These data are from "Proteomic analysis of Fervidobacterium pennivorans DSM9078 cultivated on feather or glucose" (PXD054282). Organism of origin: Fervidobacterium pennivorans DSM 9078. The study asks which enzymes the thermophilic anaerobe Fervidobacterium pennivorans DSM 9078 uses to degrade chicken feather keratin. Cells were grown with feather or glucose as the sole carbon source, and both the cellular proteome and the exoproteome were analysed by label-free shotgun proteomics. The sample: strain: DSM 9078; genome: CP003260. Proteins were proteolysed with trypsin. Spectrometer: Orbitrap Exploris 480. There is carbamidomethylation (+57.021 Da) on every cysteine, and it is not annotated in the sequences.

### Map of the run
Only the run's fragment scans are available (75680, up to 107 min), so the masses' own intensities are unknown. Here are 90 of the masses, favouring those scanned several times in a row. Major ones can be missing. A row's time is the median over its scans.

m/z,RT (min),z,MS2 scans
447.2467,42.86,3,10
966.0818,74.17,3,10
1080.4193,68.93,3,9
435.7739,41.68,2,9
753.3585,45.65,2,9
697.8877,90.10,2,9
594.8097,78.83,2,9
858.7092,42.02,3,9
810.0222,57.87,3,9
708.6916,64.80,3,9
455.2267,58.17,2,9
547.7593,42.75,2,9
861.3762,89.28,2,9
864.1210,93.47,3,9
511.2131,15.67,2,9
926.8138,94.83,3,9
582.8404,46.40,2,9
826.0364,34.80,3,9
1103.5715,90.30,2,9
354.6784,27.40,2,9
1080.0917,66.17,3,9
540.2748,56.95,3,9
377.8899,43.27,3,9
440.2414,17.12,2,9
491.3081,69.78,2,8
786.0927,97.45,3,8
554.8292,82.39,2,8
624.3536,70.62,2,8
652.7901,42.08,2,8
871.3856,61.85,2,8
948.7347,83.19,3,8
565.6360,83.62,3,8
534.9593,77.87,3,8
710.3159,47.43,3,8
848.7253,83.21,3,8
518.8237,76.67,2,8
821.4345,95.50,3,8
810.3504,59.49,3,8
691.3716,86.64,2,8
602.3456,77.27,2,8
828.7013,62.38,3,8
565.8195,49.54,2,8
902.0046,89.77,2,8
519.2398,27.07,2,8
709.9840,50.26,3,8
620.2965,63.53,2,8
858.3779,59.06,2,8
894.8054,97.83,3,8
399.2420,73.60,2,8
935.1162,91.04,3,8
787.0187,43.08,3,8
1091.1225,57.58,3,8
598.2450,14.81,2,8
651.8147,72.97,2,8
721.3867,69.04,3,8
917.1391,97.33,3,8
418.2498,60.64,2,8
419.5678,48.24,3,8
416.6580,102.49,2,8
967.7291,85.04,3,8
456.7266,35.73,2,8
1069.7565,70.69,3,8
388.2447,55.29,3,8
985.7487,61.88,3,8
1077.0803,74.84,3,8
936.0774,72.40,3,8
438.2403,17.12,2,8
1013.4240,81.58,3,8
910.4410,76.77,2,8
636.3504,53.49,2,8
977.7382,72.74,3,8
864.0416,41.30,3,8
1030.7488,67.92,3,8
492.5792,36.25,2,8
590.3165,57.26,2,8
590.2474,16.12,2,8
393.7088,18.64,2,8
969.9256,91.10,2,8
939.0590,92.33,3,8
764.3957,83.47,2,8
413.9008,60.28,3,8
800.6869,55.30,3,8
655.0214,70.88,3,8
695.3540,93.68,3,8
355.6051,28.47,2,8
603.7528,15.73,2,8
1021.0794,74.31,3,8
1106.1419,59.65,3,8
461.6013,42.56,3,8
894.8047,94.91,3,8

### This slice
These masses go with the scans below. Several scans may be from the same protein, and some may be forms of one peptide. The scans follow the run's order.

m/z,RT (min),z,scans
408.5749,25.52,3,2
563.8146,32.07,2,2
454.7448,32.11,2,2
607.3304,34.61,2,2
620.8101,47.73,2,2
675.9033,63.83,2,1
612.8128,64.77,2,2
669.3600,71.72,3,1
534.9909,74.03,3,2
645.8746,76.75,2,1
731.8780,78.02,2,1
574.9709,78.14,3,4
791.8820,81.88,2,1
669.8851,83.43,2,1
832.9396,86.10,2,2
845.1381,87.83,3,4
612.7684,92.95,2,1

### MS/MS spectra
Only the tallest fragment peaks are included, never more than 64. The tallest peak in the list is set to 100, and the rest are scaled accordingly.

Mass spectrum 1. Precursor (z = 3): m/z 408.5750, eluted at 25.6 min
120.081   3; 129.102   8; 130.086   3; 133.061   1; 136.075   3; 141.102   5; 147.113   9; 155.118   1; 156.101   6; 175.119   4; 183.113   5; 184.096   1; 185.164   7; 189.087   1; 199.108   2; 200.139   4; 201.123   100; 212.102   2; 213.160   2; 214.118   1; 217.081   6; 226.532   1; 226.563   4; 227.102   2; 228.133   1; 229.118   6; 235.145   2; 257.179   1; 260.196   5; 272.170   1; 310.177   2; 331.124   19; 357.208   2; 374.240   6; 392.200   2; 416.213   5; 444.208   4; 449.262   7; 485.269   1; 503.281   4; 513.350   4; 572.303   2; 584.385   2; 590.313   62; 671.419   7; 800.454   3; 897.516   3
Fragment annotation: 175.12 = y1 | 513.35 = y4 | 257.18 = y4^2+ | 584.39 = y5 | 671.42 = y6 | 800.45 = y7 | 897.52 = y8 | 449.26 = y8^2+ | 213.16 = b2 | 200.14 = y3-NH3^2+ | 310.18 = b3-NH3 | 185.16 = a2
Proposed sequence: IVNPESAPLKR
Est. probability: 90%

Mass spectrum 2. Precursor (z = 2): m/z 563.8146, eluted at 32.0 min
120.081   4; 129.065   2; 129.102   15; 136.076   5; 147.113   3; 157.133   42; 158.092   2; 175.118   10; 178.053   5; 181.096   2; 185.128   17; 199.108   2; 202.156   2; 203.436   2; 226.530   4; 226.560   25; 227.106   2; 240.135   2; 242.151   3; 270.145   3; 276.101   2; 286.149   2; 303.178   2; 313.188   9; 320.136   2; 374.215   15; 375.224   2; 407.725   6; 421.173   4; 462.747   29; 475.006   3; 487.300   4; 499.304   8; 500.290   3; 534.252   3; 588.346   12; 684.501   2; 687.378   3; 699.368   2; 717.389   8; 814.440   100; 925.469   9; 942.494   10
Fragment annotation: 175.12 = y1 | 303.18 = y2 | 374.22 = y3 | 487.30 = y4 | 588.35 = y5 | 717.39 = y6 | 814.44 = y7 | 407.73 = y7^2+ | 942.49 = y8 | 185.13 = b2 | 313.19 = b3 | 158.09 = y1-NH3 | 286.15 = y2-NH3 | 925.47 = y8-NH3 | 462.75 = y8-H2O^2+ | 157.13 = a2 | 242.15 = internal IQ
Proposed sequence: AIQPETIAQR
Est. probability: 99%

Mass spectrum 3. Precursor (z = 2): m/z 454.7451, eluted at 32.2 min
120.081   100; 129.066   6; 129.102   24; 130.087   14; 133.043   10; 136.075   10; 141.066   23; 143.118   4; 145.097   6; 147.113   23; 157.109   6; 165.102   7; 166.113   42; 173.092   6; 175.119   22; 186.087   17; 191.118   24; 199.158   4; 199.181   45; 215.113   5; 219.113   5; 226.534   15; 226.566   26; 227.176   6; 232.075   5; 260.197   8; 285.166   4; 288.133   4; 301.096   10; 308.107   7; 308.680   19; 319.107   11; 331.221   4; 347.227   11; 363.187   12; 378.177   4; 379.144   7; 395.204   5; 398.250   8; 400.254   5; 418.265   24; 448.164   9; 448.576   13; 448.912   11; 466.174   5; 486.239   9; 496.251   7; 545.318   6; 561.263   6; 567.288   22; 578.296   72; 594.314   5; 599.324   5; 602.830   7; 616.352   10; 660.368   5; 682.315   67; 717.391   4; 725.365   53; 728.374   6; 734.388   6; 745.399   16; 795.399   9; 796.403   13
Fragment annotation: 175.12 = y1 | 395.20 = y3 | 496.25 = y4 | 567.29 = y5 | 682.32 = y6 | 795.40 = y7 | 227.18 = b2 | 157.11 = y1-H2O | 215.11 = y2-NH3 | 378.18 = y3-NH3 | 199.18 = a2 | 136.08 = Imm-Y
Proposed sequence: LIDATYGR
Est. probability: 99%
Another precursor seems to contribute: GGAFCASIK (2+), giving 147.11 = y1 | 186.09 = b3 | 260.20 = y2 | 347.23 = y3 | 418.27 = y4 | 578.30 = y5 | 725.37 = y6 | 796.40 = y7

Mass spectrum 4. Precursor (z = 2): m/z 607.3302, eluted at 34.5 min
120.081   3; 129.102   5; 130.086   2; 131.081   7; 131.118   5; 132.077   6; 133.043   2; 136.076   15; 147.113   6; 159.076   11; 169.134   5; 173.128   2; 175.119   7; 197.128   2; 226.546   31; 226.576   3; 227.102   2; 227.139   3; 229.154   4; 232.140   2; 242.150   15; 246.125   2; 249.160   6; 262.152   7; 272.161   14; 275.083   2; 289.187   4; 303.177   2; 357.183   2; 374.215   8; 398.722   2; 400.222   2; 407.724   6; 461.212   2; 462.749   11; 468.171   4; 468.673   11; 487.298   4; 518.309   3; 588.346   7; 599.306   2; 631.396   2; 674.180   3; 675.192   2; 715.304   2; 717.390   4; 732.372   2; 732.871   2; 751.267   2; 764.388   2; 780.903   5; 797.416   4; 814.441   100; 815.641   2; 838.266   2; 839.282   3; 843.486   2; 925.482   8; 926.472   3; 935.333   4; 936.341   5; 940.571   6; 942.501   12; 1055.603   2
Against scan 2, the neutral mass is about 87.03 Da heavier. The peaks in common include that scan's y2, y3, y4, y5, y6, y7, y7^2+ and y8. Moved by the same mass: scan 2's b2 to 272.16 (b3 here), b3 to 400.22 (b4 here).
Fragment annotation: 175.12 = y1 | 303.18 = y2 | 374.22 = y3 | 487.30 = y4 | 588.35 = y5 | 717.39 = y6 | 814.44 = y7 | 407.72 = y7^2+ | 942.50 = y8 | 159.08 = b2 | 272.16 = b3 | 400.22 = b4 | 797.42 = y7-NH3 | 398.72 = y7-H2O^2+ | 925.48 = y8-NH3 | 462.75 = y8-H2O^2+ | 131.08 = a2 | 227.10 = internal PE | 242.15 = internal IQ
Proposed sequence: SAIQPETIAQR
Est. probability: 99%

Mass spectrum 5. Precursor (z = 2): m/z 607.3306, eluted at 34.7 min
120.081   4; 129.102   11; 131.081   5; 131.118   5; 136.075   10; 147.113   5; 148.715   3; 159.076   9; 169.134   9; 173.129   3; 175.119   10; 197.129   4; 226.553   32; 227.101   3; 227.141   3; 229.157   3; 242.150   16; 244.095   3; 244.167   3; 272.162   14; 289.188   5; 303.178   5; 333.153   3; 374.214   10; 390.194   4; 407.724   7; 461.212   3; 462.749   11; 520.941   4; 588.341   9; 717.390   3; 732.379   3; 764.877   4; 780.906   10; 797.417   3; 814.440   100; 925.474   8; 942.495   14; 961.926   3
Same precursor as scan 4 and at about the same time. Shared peaks include scan 4's y1, y2, y3, y5, y6, y7, y7^2+ and y8.
Fragment annotation: 175.12 = y1 | 303.18 = y2 | 374.21 = y3 | 588.34 = y5 | 717.39 = y6 | 814.44 = y7 | 407.72 = y7^2+ | 942.50 = y8 | 159.08 = b2 | 272.16 = b3 | 797.42 = y7-NH3 | 925.47 = y8-NH3 | 462.75 = y8-H2O^2+ | 131.08 = a2 | 244.17 = a3 | 227.10 = internal PE | 242.15 = internal IQ
Proposed sequence: SAIQPETIAQR
Est. probability: 99%

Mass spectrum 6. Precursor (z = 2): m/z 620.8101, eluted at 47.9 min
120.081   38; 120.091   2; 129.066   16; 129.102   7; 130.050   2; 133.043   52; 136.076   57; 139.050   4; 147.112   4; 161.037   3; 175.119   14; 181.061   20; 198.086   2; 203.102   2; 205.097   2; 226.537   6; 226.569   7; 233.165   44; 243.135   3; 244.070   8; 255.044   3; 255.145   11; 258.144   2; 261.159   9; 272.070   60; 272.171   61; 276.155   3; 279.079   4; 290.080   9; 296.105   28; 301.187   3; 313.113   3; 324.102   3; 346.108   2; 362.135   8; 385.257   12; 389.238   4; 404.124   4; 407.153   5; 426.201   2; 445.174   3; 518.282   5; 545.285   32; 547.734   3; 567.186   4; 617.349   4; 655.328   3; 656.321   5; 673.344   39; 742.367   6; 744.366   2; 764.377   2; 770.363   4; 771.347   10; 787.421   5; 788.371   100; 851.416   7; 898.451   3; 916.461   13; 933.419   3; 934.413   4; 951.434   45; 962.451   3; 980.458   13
Fragment annotation: 147.11 = y1 | 276.16 = y2 | 389.24 = y3 | 518.28 = y4 | 617.35 = y5 | 764.38 = y6 | 851.42 = y7 | 980.46 = y8 | 261.16 = b2 | 129.10 = y1-H2O | 258.14 = y2-H2O | 787.42 = y7-CH4SO | 916.46 = y8-CH4SO | 962.45 = y8-H2O | 233.17 = a2 | 120.08 = Imm-F
Proposed sequence: FIESM[Oxidation]VEIEK
Est. probability: 99%

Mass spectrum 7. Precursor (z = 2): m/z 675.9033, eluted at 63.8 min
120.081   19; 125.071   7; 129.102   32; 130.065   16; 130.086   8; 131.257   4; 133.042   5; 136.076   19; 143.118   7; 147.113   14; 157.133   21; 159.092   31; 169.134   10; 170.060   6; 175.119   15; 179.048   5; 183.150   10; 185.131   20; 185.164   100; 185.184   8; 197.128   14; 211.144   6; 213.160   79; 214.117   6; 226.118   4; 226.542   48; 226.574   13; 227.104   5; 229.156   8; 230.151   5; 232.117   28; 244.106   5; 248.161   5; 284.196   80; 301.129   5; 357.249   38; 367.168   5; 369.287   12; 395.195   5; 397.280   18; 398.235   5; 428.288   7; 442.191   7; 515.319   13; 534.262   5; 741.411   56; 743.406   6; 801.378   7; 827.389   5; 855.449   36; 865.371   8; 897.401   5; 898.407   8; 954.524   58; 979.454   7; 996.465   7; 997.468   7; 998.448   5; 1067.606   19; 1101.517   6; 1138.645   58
Fragment annotation: 147.11 = y1 | 357.25 = y3 | 428.29 = y4 | 515.32 = y5 | 741.41 = y7 | 855.45 = y8 | 954.52 = y9 | 1067.61 = y10 | 1138.65 = y11 | 213.16 = b2 | 284.20 = b3 | 397.28 = b4 | 129.10 = y1-H2O | 130.09 = y1-NH3 | 185.16 = a2 | 369.29 = a4 | 183.15 = internal PL-CO | 211.14 = internal PL | 214.12 = internal VN | 227.10 = internal PE
Proposed sequence: VIAIVNPESAPLK
Est. probability: 99%

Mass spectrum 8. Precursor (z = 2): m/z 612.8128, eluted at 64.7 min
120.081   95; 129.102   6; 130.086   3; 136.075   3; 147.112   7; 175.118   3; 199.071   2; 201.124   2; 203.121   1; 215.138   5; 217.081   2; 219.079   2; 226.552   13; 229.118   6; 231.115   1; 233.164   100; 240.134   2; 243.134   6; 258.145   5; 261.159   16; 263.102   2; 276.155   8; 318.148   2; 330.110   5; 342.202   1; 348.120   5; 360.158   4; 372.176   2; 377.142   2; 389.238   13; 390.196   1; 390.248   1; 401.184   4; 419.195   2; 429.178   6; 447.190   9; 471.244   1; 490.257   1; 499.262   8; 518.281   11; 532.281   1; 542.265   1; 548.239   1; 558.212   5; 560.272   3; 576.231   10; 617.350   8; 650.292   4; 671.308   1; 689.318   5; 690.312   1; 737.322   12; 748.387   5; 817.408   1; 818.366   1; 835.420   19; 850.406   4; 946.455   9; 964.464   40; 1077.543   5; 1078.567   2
Against scan 6, the neutral mass is about 15.99 Da lighter. Shared peaks include scan 6's b2, y1, y2, y3, y4 and y5. Moved by the same mass: that scan's y6 to 748.39, y7 to 835.42, y8 to 964.46.
Fragment annotation: 147.11 = y1 | 276.16 = y2 | 389.24 = y3 | 518.28 = y4 | 617.35 = y5 | 748.39 = y6 | 835.42 = y7 | 964.46 = y8 | 1077.54 = y9 | 261.16 = b2 | 129.10 = y1-H2O | 130.09 = y1-NH3 | 258.15 = y2-H2O | 817.41 = y7-H2O | 946.46 = y8-H2O | 818.37 = b7-H2O | 233.16 = a2 | 199.07 = internal ES-H2O | 201.12 = internal VE-CO | 203.12 = internal MV-CO | 215.14 = internal IE-CO | 217.08 = internal ES | 219.08 = internal SM | 229.12 = internal VE | 231.12 = internal MV | 243.13 = internal IE | 318.15 = internal SMV | 330.11 = internal ESM-H2O | 342.20 = internal VEI | 348.12 = internal ESM | 360.16 = internal MVE | 372.18 = internal EIE | 447.19 = internal ESMV | 471.24 = internal VEIE | 120.08 = Imm-F
Proposed sequence: FIESMVEIEK
Est. probability: 99%

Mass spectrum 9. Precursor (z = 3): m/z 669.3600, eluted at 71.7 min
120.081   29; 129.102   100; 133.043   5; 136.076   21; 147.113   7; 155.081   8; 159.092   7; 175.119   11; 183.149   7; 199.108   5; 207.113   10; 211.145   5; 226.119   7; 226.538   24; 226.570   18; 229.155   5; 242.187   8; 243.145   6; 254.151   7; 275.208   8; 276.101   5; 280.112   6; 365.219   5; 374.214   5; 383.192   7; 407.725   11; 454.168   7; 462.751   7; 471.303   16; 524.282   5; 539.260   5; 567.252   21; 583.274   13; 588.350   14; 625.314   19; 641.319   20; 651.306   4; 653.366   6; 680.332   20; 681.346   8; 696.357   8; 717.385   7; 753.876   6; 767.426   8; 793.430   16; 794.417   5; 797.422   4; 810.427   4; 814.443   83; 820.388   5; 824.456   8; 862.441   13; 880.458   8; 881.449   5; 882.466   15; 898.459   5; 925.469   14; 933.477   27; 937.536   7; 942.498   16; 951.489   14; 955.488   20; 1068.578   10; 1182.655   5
Against scan 5, the neutral mass is about 792.41 Da heavier. Recurring here: scan 5's y1, y3, y5, y6, y7, y7^2+ and y8. Shifted by that mass: that scan's b2 to 951.49 (b9 here).
Fragment annotation: 175.12 = y1 | 374.21 = y3 | 588.35 = y5 | 717.39 = y6 | 814.44 = y7 | 407.73 = y7^2+ | 942.50 = y8 | 454.17 = b4 | 567.25 = b5 | 680.33 = b6 | 793.43 = b7 | 880.46 = b8 | 951.49 = b9 | 797.42 = y7-NH3 | 925.47 = y8-NH3 | 462.75 = y8-H2O^2+ | 862.44 = b8-H2O | 933.48 = b9-H2O | 524.28 = b10-NH3^2+ | 539.26 = a5
Proposed sequence: DSNHIILSAIQPETIAQR
Est. probability: 99%

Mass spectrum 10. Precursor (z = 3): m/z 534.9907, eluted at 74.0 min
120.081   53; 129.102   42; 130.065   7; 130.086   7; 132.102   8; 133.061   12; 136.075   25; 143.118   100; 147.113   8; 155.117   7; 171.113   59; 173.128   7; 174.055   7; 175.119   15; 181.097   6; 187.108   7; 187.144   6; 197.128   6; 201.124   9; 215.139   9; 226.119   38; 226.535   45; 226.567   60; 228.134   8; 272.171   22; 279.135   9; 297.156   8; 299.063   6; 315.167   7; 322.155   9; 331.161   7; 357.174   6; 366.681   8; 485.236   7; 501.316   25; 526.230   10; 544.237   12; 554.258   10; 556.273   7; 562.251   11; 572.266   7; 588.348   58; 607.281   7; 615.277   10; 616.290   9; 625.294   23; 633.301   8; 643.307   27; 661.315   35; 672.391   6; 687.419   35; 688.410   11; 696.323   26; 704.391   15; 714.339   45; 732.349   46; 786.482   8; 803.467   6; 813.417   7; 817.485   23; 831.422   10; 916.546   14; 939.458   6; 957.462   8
Fragment annotation: 175.12 = y1 | 501.32 = y5 | 588.35 = y6 | 687.42 = y7 | 786.48 = y8 | 704.39 = b6 | 817.49 = b7 | 916.55 = b8 | 136.08 = Imm-Y
Proposed sequence: LAKEVYLVVSGIGVR
Est. probability: 90%

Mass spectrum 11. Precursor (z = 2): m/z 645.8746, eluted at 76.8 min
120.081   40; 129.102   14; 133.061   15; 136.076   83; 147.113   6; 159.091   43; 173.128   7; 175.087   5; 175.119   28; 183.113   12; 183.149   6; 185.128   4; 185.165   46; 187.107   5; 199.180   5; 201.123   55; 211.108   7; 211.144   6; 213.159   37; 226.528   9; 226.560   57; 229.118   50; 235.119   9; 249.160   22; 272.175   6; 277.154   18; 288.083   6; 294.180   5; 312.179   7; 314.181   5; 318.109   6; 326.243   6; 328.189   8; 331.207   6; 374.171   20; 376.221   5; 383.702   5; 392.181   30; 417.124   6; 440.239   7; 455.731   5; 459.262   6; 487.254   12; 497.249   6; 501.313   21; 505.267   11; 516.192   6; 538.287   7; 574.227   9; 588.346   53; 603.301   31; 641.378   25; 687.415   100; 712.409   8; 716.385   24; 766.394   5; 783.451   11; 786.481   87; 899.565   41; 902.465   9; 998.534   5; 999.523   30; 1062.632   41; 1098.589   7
Relative to scan 10, this peptide measures about 312.22 Da lighter. The peaks in common include scan 10's y1, y5, y6, y7 and y8. Moved by the same mass: scan 10's b6 to 392.18 (b3 here), b7 to 505.27 (b4 here).
Fragment annotation: 175.12 = y1 | 331.21 = y3 | 501.31 = y5 | 588.35 = y6 | 687.42 = y7 | 786.48 = y8 | 899.57 = y9 | 1062.63 = y10 | 229.12 = b2 | 392.18 = b3 | 505.27 = b4 | 314.18 = y3-NH3 | 211.11 = b2-H2O | 374.17 = b3-H2O | 487.25 = b4-H2O | 201.12 = a2 | 185.17 = internal LV-CO | 187.11 = internal VS | 213.16 = internal LV | 249.16 = internal YL-CO | 277.15 = internal YL | 376.22 = internal VYL | 136.08 = Imm-Y
Proposed sequence: EVYLVVSGIGVR
Est. probability: 99%

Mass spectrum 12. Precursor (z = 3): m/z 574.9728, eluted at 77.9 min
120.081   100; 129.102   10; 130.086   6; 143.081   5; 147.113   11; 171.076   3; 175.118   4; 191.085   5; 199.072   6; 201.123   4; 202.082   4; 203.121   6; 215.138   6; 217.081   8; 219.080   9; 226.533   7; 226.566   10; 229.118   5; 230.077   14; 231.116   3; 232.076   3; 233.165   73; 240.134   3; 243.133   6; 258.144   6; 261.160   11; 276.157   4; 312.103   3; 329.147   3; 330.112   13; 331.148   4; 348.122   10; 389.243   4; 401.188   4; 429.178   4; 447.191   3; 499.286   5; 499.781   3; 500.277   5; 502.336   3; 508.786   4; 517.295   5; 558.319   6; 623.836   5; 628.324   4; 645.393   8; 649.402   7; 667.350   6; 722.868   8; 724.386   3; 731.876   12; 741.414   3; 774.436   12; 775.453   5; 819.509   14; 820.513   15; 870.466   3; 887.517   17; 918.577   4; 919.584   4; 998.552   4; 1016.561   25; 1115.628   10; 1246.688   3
Compared with scan 8, this peptide measures about 498.29 Da heavier. Recurring here: scan 8's b2, y1, y2 and y3. Shifted by that mass: that scan's y4 to 1016.56 (y8 here), y5 to 1115.63 (y9 here), y6 to 1246.69 (y10 here).
Fragment annotation: 147.11 = y1 | 276.16 = y2 | 389.24 = y3 | 517.30 = y4 | 645.39 = y5 | 774.44 = y6 | 887.52 = y7 | 1016.56 = y8 | 508.79 = y8^2+ | 1115.63 = y9 | 558.32 = y9^2+ | 1246.69 = y10 | 623.84 = y10^2+ | 667.35 = y11^2+ | 731.88 = y12^2+ | 261.16 = b2 | 724.39 = b12^2+ | 129.10 = y1-H2O | 130.09 = y1-NH3 | 258.14 = y2-H2O | 499.29 = y4-H2O | 500.28 = y4-NH3 | 998.55 = y8-H2O | 499.78 = y8-H2O^2+ | 722.87 = y12-H2O^2+ | 233.17 = a2 | 191.09 = internal SM-CO | 199.07 = internal ES-H2O | 201.12 = internal VE-CO | 203.12 = internal MV-CO | 215.14 = internal IE-CO | 217.08 = internal ES | 219.08 = internal SM | 229.12 = internal VE | 231.12 = internal MV | 243.13 = internal IE | 330.11 = internal ESM-H2O | 348.12 = internal ESM | 447.19 = internal ESMV | 120.08 = Imm-F
Proposed sequence: FIESMVEIEKQLEK
Est. probability: 99%
Another precursor seems to contribute: NDVGIFIITR (2+), giving 175.12 = y1 | 230.08 = b2 | 329.15 = b3 | 502.34 = y4 | 649.40 = y5 | 819.51 = y7 | 918.58 = y8

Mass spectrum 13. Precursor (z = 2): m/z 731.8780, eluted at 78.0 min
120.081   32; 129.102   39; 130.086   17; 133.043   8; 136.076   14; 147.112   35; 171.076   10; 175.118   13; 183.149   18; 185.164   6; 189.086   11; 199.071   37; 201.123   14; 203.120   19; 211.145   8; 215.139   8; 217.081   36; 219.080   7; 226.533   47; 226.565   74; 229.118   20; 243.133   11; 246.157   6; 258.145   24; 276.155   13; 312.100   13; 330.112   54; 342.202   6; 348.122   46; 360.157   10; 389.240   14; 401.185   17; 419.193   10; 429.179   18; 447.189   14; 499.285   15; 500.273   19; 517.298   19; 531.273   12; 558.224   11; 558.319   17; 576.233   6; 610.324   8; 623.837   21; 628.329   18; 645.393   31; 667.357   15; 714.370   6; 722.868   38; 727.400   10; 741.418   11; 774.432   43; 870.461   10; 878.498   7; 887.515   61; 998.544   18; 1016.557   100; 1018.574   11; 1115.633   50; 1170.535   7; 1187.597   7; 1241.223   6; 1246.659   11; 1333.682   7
Against scan 12, this peptide measures about 260.16 Da lighter. The peaks in common include that scan's y5, y6, y7, y8, y9, y9^2+, y10^2+ and y11^2+.
Fragment annotation: 147.11 = y1 | 276.16 = y2 | 389.24 = y3 | 517.30 = y4 | 645.39 = y5 | 774.43 = y6 | 887.52 = y7 | 1016.56 = y8 | 1115.63 = y9 | 558.32 = y9^2+ | 1246.66 = y10 | 623.84 = y10^2+ | 1333.68 = y11 | 667.36 = y11^2+ | 217.08 = b2 | 348.12 = b3 | 447.19 = b4 | 576.23 = b5 | 1187.60 = b10 | 129.10 = y1-H2O | 130.09 = y1-NH3 | 258.15 = y2-H2O | 499.29 = y4-H2O | 500.27 = y4-NH3 | 998.54 = y8-H2O | 199.07 = b2-H2O | 330.11 = b3-H2O | 429.18 = b4-H2O | 558.22 = b5-H2O | 189.09 = a2 | 419.19 = a4 | 722.87 = p-H2O^2+ | 201.12 = internal VE-CO | 215.14 = internal EI-CO | 219.08 = internal SM | 229.12 = internal VE | 243.13 = internal EI | 342.20 = internal VEI | 360.16 = internal MVE
Proposed sequence: ESMVEIEKQLEK
Est. probability: 99%

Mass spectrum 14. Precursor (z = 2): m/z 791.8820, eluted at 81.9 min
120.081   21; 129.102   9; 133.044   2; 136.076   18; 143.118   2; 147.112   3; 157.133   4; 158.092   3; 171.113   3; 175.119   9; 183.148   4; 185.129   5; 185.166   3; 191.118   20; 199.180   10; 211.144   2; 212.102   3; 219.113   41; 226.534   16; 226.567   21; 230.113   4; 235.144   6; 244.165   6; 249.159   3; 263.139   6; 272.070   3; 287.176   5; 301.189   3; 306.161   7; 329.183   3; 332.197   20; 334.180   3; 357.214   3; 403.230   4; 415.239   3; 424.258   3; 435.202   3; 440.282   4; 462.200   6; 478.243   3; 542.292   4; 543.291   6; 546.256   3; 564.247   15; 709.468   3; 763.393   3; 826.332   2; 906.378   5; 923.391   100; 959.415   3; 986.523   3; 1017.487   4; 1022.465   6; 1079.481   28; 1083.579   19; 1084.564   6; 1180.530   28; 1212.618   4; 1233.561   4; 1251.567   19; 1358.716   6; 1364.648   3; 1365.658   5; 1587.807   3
Fragment annotation: 175.12 = y1 | 306.16 = y2 | 435.20 = y3 | 564.25 = y4 | 826.33 = y6 | 923.39 = y7 | 462.20 = y7^2+ | 1022.47 = y8 | 1079.48 = y9 | 1180.53 = y10 | 1251.57 = y11 | 1364.65 = y12 | 219.11 = b2 | 332.20 = b3 | 403.23 = b4 | 158.09 = y1-NH3 | 1233.56 = y11-H2O | 543.29 = b6-H2O | 191.12 = a2 | 157.13 = internal LA-CO | 185.13 = internal LA | 212.10 = internal ATG-H2O | 230.11 = internal ATG | 329.18 = internal ATGV | 120.08 = Imm-F | 1365.66 = y12 isotope
Proposed sequence: AFLATGVPFDEEMR
Est. probability: 99%
Another precursor seems to contribute: VYAAGLDVFEVEPPTDELRQK (3+), giving 147.11 = y1 | 263.14 = b2 | 986.52 = y8 | 1083.58 = y9 | 1212.62 = y10 | 1587.81 = y13

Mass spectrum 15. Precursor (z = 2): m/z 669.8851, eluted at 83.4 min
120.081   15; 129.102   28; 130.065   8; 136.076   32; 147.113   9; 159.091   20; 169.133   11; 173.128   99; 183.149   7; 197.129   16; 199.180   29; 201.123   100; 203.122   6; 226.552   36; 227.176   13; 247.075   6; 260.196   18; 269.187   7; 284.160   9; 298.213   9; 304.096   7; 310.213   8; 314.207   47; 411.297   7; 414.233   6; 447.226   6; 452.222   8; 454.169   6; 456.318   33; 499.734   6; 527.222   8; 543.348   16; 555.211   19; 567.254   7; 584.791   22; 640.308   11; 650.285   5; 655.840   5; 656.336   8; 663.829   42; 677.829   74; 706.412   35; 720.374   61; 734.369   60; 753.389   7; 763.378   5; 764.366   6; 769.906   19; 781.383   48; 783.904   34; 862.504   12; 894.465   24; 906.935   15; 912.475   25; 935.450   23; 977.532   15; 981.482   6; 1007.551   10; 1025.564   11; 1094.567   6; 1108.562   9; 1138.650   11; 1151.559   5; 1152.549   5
Fragment annotation: 912.48 = y8 | 1025.56 = y9 | 1138.65 = y10 | 201.12 = b2 | 314.21 = b3 | 981.48 = b9 | 1094.57 = b10 | 227.18 = y2-H2O | 894.47 = y8-H2O | 1007.55 = y9-H2O | 173.13 = a2 | 452.22 = internal SNHI | 454.17 = internal DSNH
Proposed sequence: SILITDSNHIIL
Est. probability: 80%
Alternative assignments: other - 20%

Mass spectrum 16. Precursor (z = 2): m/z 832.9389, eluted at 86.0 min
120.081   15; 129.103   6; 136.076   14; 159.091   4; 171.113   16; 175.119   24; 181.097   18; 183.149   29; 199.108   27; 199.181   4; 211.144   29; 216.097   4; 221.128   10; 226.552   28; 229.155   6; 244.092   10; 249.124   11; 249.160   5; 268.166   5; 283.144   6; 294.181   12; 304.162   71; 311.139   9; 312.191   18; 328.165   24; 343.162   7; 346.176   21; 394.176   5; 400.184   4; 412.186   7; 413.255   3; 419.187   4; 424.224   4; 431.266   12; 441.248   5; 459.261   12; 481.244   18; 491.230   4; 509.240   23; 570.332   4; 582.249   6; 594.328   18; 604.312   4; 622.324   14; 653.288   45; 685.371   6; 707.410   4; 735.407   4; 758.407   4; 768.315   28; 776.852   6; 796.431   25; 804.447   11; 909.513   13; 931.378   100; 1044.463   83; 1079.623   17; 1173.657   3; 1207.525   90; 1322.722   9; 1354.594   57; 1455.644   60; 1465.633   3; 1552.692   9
Fragment annotation: 175.12 = y1 | 570.33 = y5 | 796.43 = y7 | 909.51 = y8 | 1079.62 = y10 | 1322.72 = y12 | 244.09 = b2 | 343.16 = b3 | 400.18 = b4 | 216.10 = a2 | 159.09 = Imm-W
Proposed sequence: NEVGWGIIPENPIAR
Est. probability: 75%
Alternative assignments: other - 25%

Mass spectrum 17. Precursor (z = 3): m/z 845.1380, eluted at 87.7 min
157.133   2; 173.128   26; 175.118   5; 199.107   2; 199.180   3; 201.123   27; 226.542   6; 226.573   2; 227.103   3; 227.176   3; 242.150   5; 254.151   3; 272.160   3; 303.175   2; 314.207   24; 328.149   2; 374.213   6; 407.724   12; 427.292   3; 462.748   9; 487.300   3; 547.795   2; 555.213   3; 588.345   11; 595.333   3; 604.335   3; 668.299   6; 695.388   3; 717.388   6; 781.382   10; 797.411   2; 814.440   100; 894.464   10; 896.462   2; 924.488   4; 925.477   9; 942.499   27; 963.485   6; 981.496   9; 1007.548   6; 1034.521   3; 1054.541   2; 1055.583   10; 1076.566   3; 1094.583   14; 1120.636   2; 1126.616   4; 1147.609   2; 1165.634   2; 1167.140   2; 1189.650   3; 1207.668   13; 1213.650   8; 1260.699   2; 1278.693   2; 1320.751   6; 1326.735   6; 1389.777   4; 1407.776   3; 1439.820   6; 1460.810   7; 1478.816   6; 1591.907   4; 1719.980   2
Relative to scan 9, this peptide measures about 527.33 Da heavier. Recurring here: scan 9's y1, y3, y5, y6, y7, y7^2+ and y8. Shifted by that mass: that scan's b4 to 981.50 (b9 here), b5 to 1094.58 (b10 here), b6 to 1207.67 (b11 here), b7 to 1320.75 (b12 here), b8 to 1407.78 (b13 here).
Fragment annotation: 175.12 = y1 | 303.18 = y2 | 374.21 = y3 | 487.30 = y4 | 588.35 = y5 | 717.39 = y6 | 814.44 = y7 | 407.72 = y7^2+ | 942.50 = y8 | 1055.58 = y9 | 1126.62 = y10 | 1213.65 = y11 | 1326.74 = y12 | 1439.82 = y13 | 1167.14 = y21^2+ | 201.12 = b2 | 314.21 = b3 | 427.29 = b4 | 981.50 = b9 | 1094.58 = b10 | 547.80 = b10^2+ | 1207.67 = b11 | 604.34 = b11^2+ | 1320.75 = b12 | 1407.78 = b13 | 1478.82 = b14 | 1591.91 = b15 | 797.41 = y7-NH3 | 924.49 = y8-H2O | 925.48 = y8-NH3 | 462.75 = y8-H2O^2+ | 963.49 = b9-H2O | 1076.57 = b10-H2O | 1189.65 = b11-H2O | 595.33 = b11-H2O^2+ | 1389.78 = b13-H2O | 695.39 = b13-H2O^2+ | 1460.81 = b14-H2O | 173.13 = a2 | 199.11 = internal PE-CO | 199.18 = internal IL-CO | 227.10 = internal PE | 227.18 = internal IL | 242.15 = internal IQ | 254.15 = internal LSA-H2O | 272.16 = internal LSA | 328.15 = internal PET
Proposed sequence: SILITDSNHIILSAIQPETIAQR
Est. probability: 99%

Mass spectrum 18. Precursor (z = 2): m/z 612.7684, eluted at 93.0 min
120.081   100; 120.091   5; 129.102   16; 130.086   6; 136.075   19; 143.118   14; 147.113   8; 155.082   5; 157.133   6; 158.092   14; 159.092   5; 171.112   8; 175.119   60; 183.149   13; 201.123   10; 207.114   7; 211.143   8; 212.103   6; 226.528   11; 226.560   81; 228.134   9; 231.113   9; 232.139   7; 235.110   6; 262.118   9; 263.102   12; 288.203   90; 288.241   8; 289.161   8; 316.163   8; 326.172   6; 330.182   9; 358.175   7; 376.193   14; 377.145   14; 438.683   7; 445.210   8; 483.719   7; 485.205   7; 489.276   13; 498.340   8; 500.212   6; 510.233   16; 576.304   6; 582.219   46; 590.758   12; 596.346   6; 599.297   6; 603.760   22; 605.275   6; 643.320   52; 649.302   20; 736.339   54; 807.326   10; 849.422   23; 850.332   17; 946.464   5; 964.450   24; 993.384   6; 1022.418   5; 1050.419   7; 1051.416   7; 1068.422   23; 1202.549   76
Fragment annotation: none made
Proposed sequence: none found

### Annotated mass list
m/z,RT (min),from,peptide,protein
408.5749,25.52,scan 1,IVNPESAPLKR,Putative regulatory protein Ferpe_1962 (H9UER7)
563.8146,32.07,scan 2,AIQPETIAQR,Putative regulatory protein Ferpe_1962 (H9UER7)
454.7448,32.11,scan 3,LIDATYGR,Putative regulatory protein Ferpe_1962 (H9UER7)
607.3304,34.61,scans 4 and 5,SAIQPETIAQR,Putative regulatory protein Ferpe_1962 (H9UER7)
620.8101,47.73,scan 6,FIESM[Oxidation]VEIEK,Putative regulatory protein Ferpe_1962 (H9UER7)
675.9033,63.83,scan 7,VIAIVNPESAPLK,Putative regulatory protein Ferpe_1962 (H9UER7)
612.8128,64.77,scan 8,FIESMVEIEK,Putative regulatory protein Ferpe_1962 (H9UER7)
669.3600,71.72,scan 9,DSNHIILSAIQPETIAQR,Putative regulatory protein Ferpe_1962 (H9UER7)
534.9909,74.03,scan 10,LAKEVYLVVSGIGVR,Adenosylcobinamide kinase (H9UE15)
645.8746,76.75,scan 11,EVYLVVSGIGVR,Adenosylcobinamide kinase (H9UE15)
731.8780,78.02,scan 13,ESMVEIEKQLEK,Putative regulatory protein Ferpe_1962 (H9UER7)
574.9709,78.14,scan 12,FIESMVEIEKQLEK,Putative regulatory protein Ferpe_1962 (H9UER7)
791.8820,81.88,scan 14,AFLATGVPFDEEMR,Adenosylcobinamide kinase (H9UE15)
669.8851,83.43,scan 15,SILITDSNHIIL (uncertain),"Putative regulatory protein Ferpe_1962 (H9UER7), if the peptide is right"
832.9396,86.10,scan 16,NEVGWGIIPENPIAR (uncertain),"Adenosylcobinamide kinase (H9UE15), if the peptide is right"
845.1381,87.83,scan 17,SILITDSNHIILSAIQPETIAQR,Putative regulatory protein Ferpe_1962 (H9UER7)
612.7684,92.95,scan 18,unknown,-

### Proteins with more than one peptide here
- Scans 1, 2, 3, 4, 5, 6, 7, 8, 9, 12, 13 and 17: 10 peptides of Putative regulatory protein Ferpe_1962 (Ferpe_1962, H9UER7). These scans cover residues 18-31, 42-49 and 53-89 of its 93 residues. Scan 15 may belong here too.
- Scans 10, 11 and 14: 3 peptides of Adenosylcobinamide kinase (Ferpe_1701, H9UE15). These scans cover residues 27-40 and 149-163 of its 165 residues. Scan 16 may belong here too.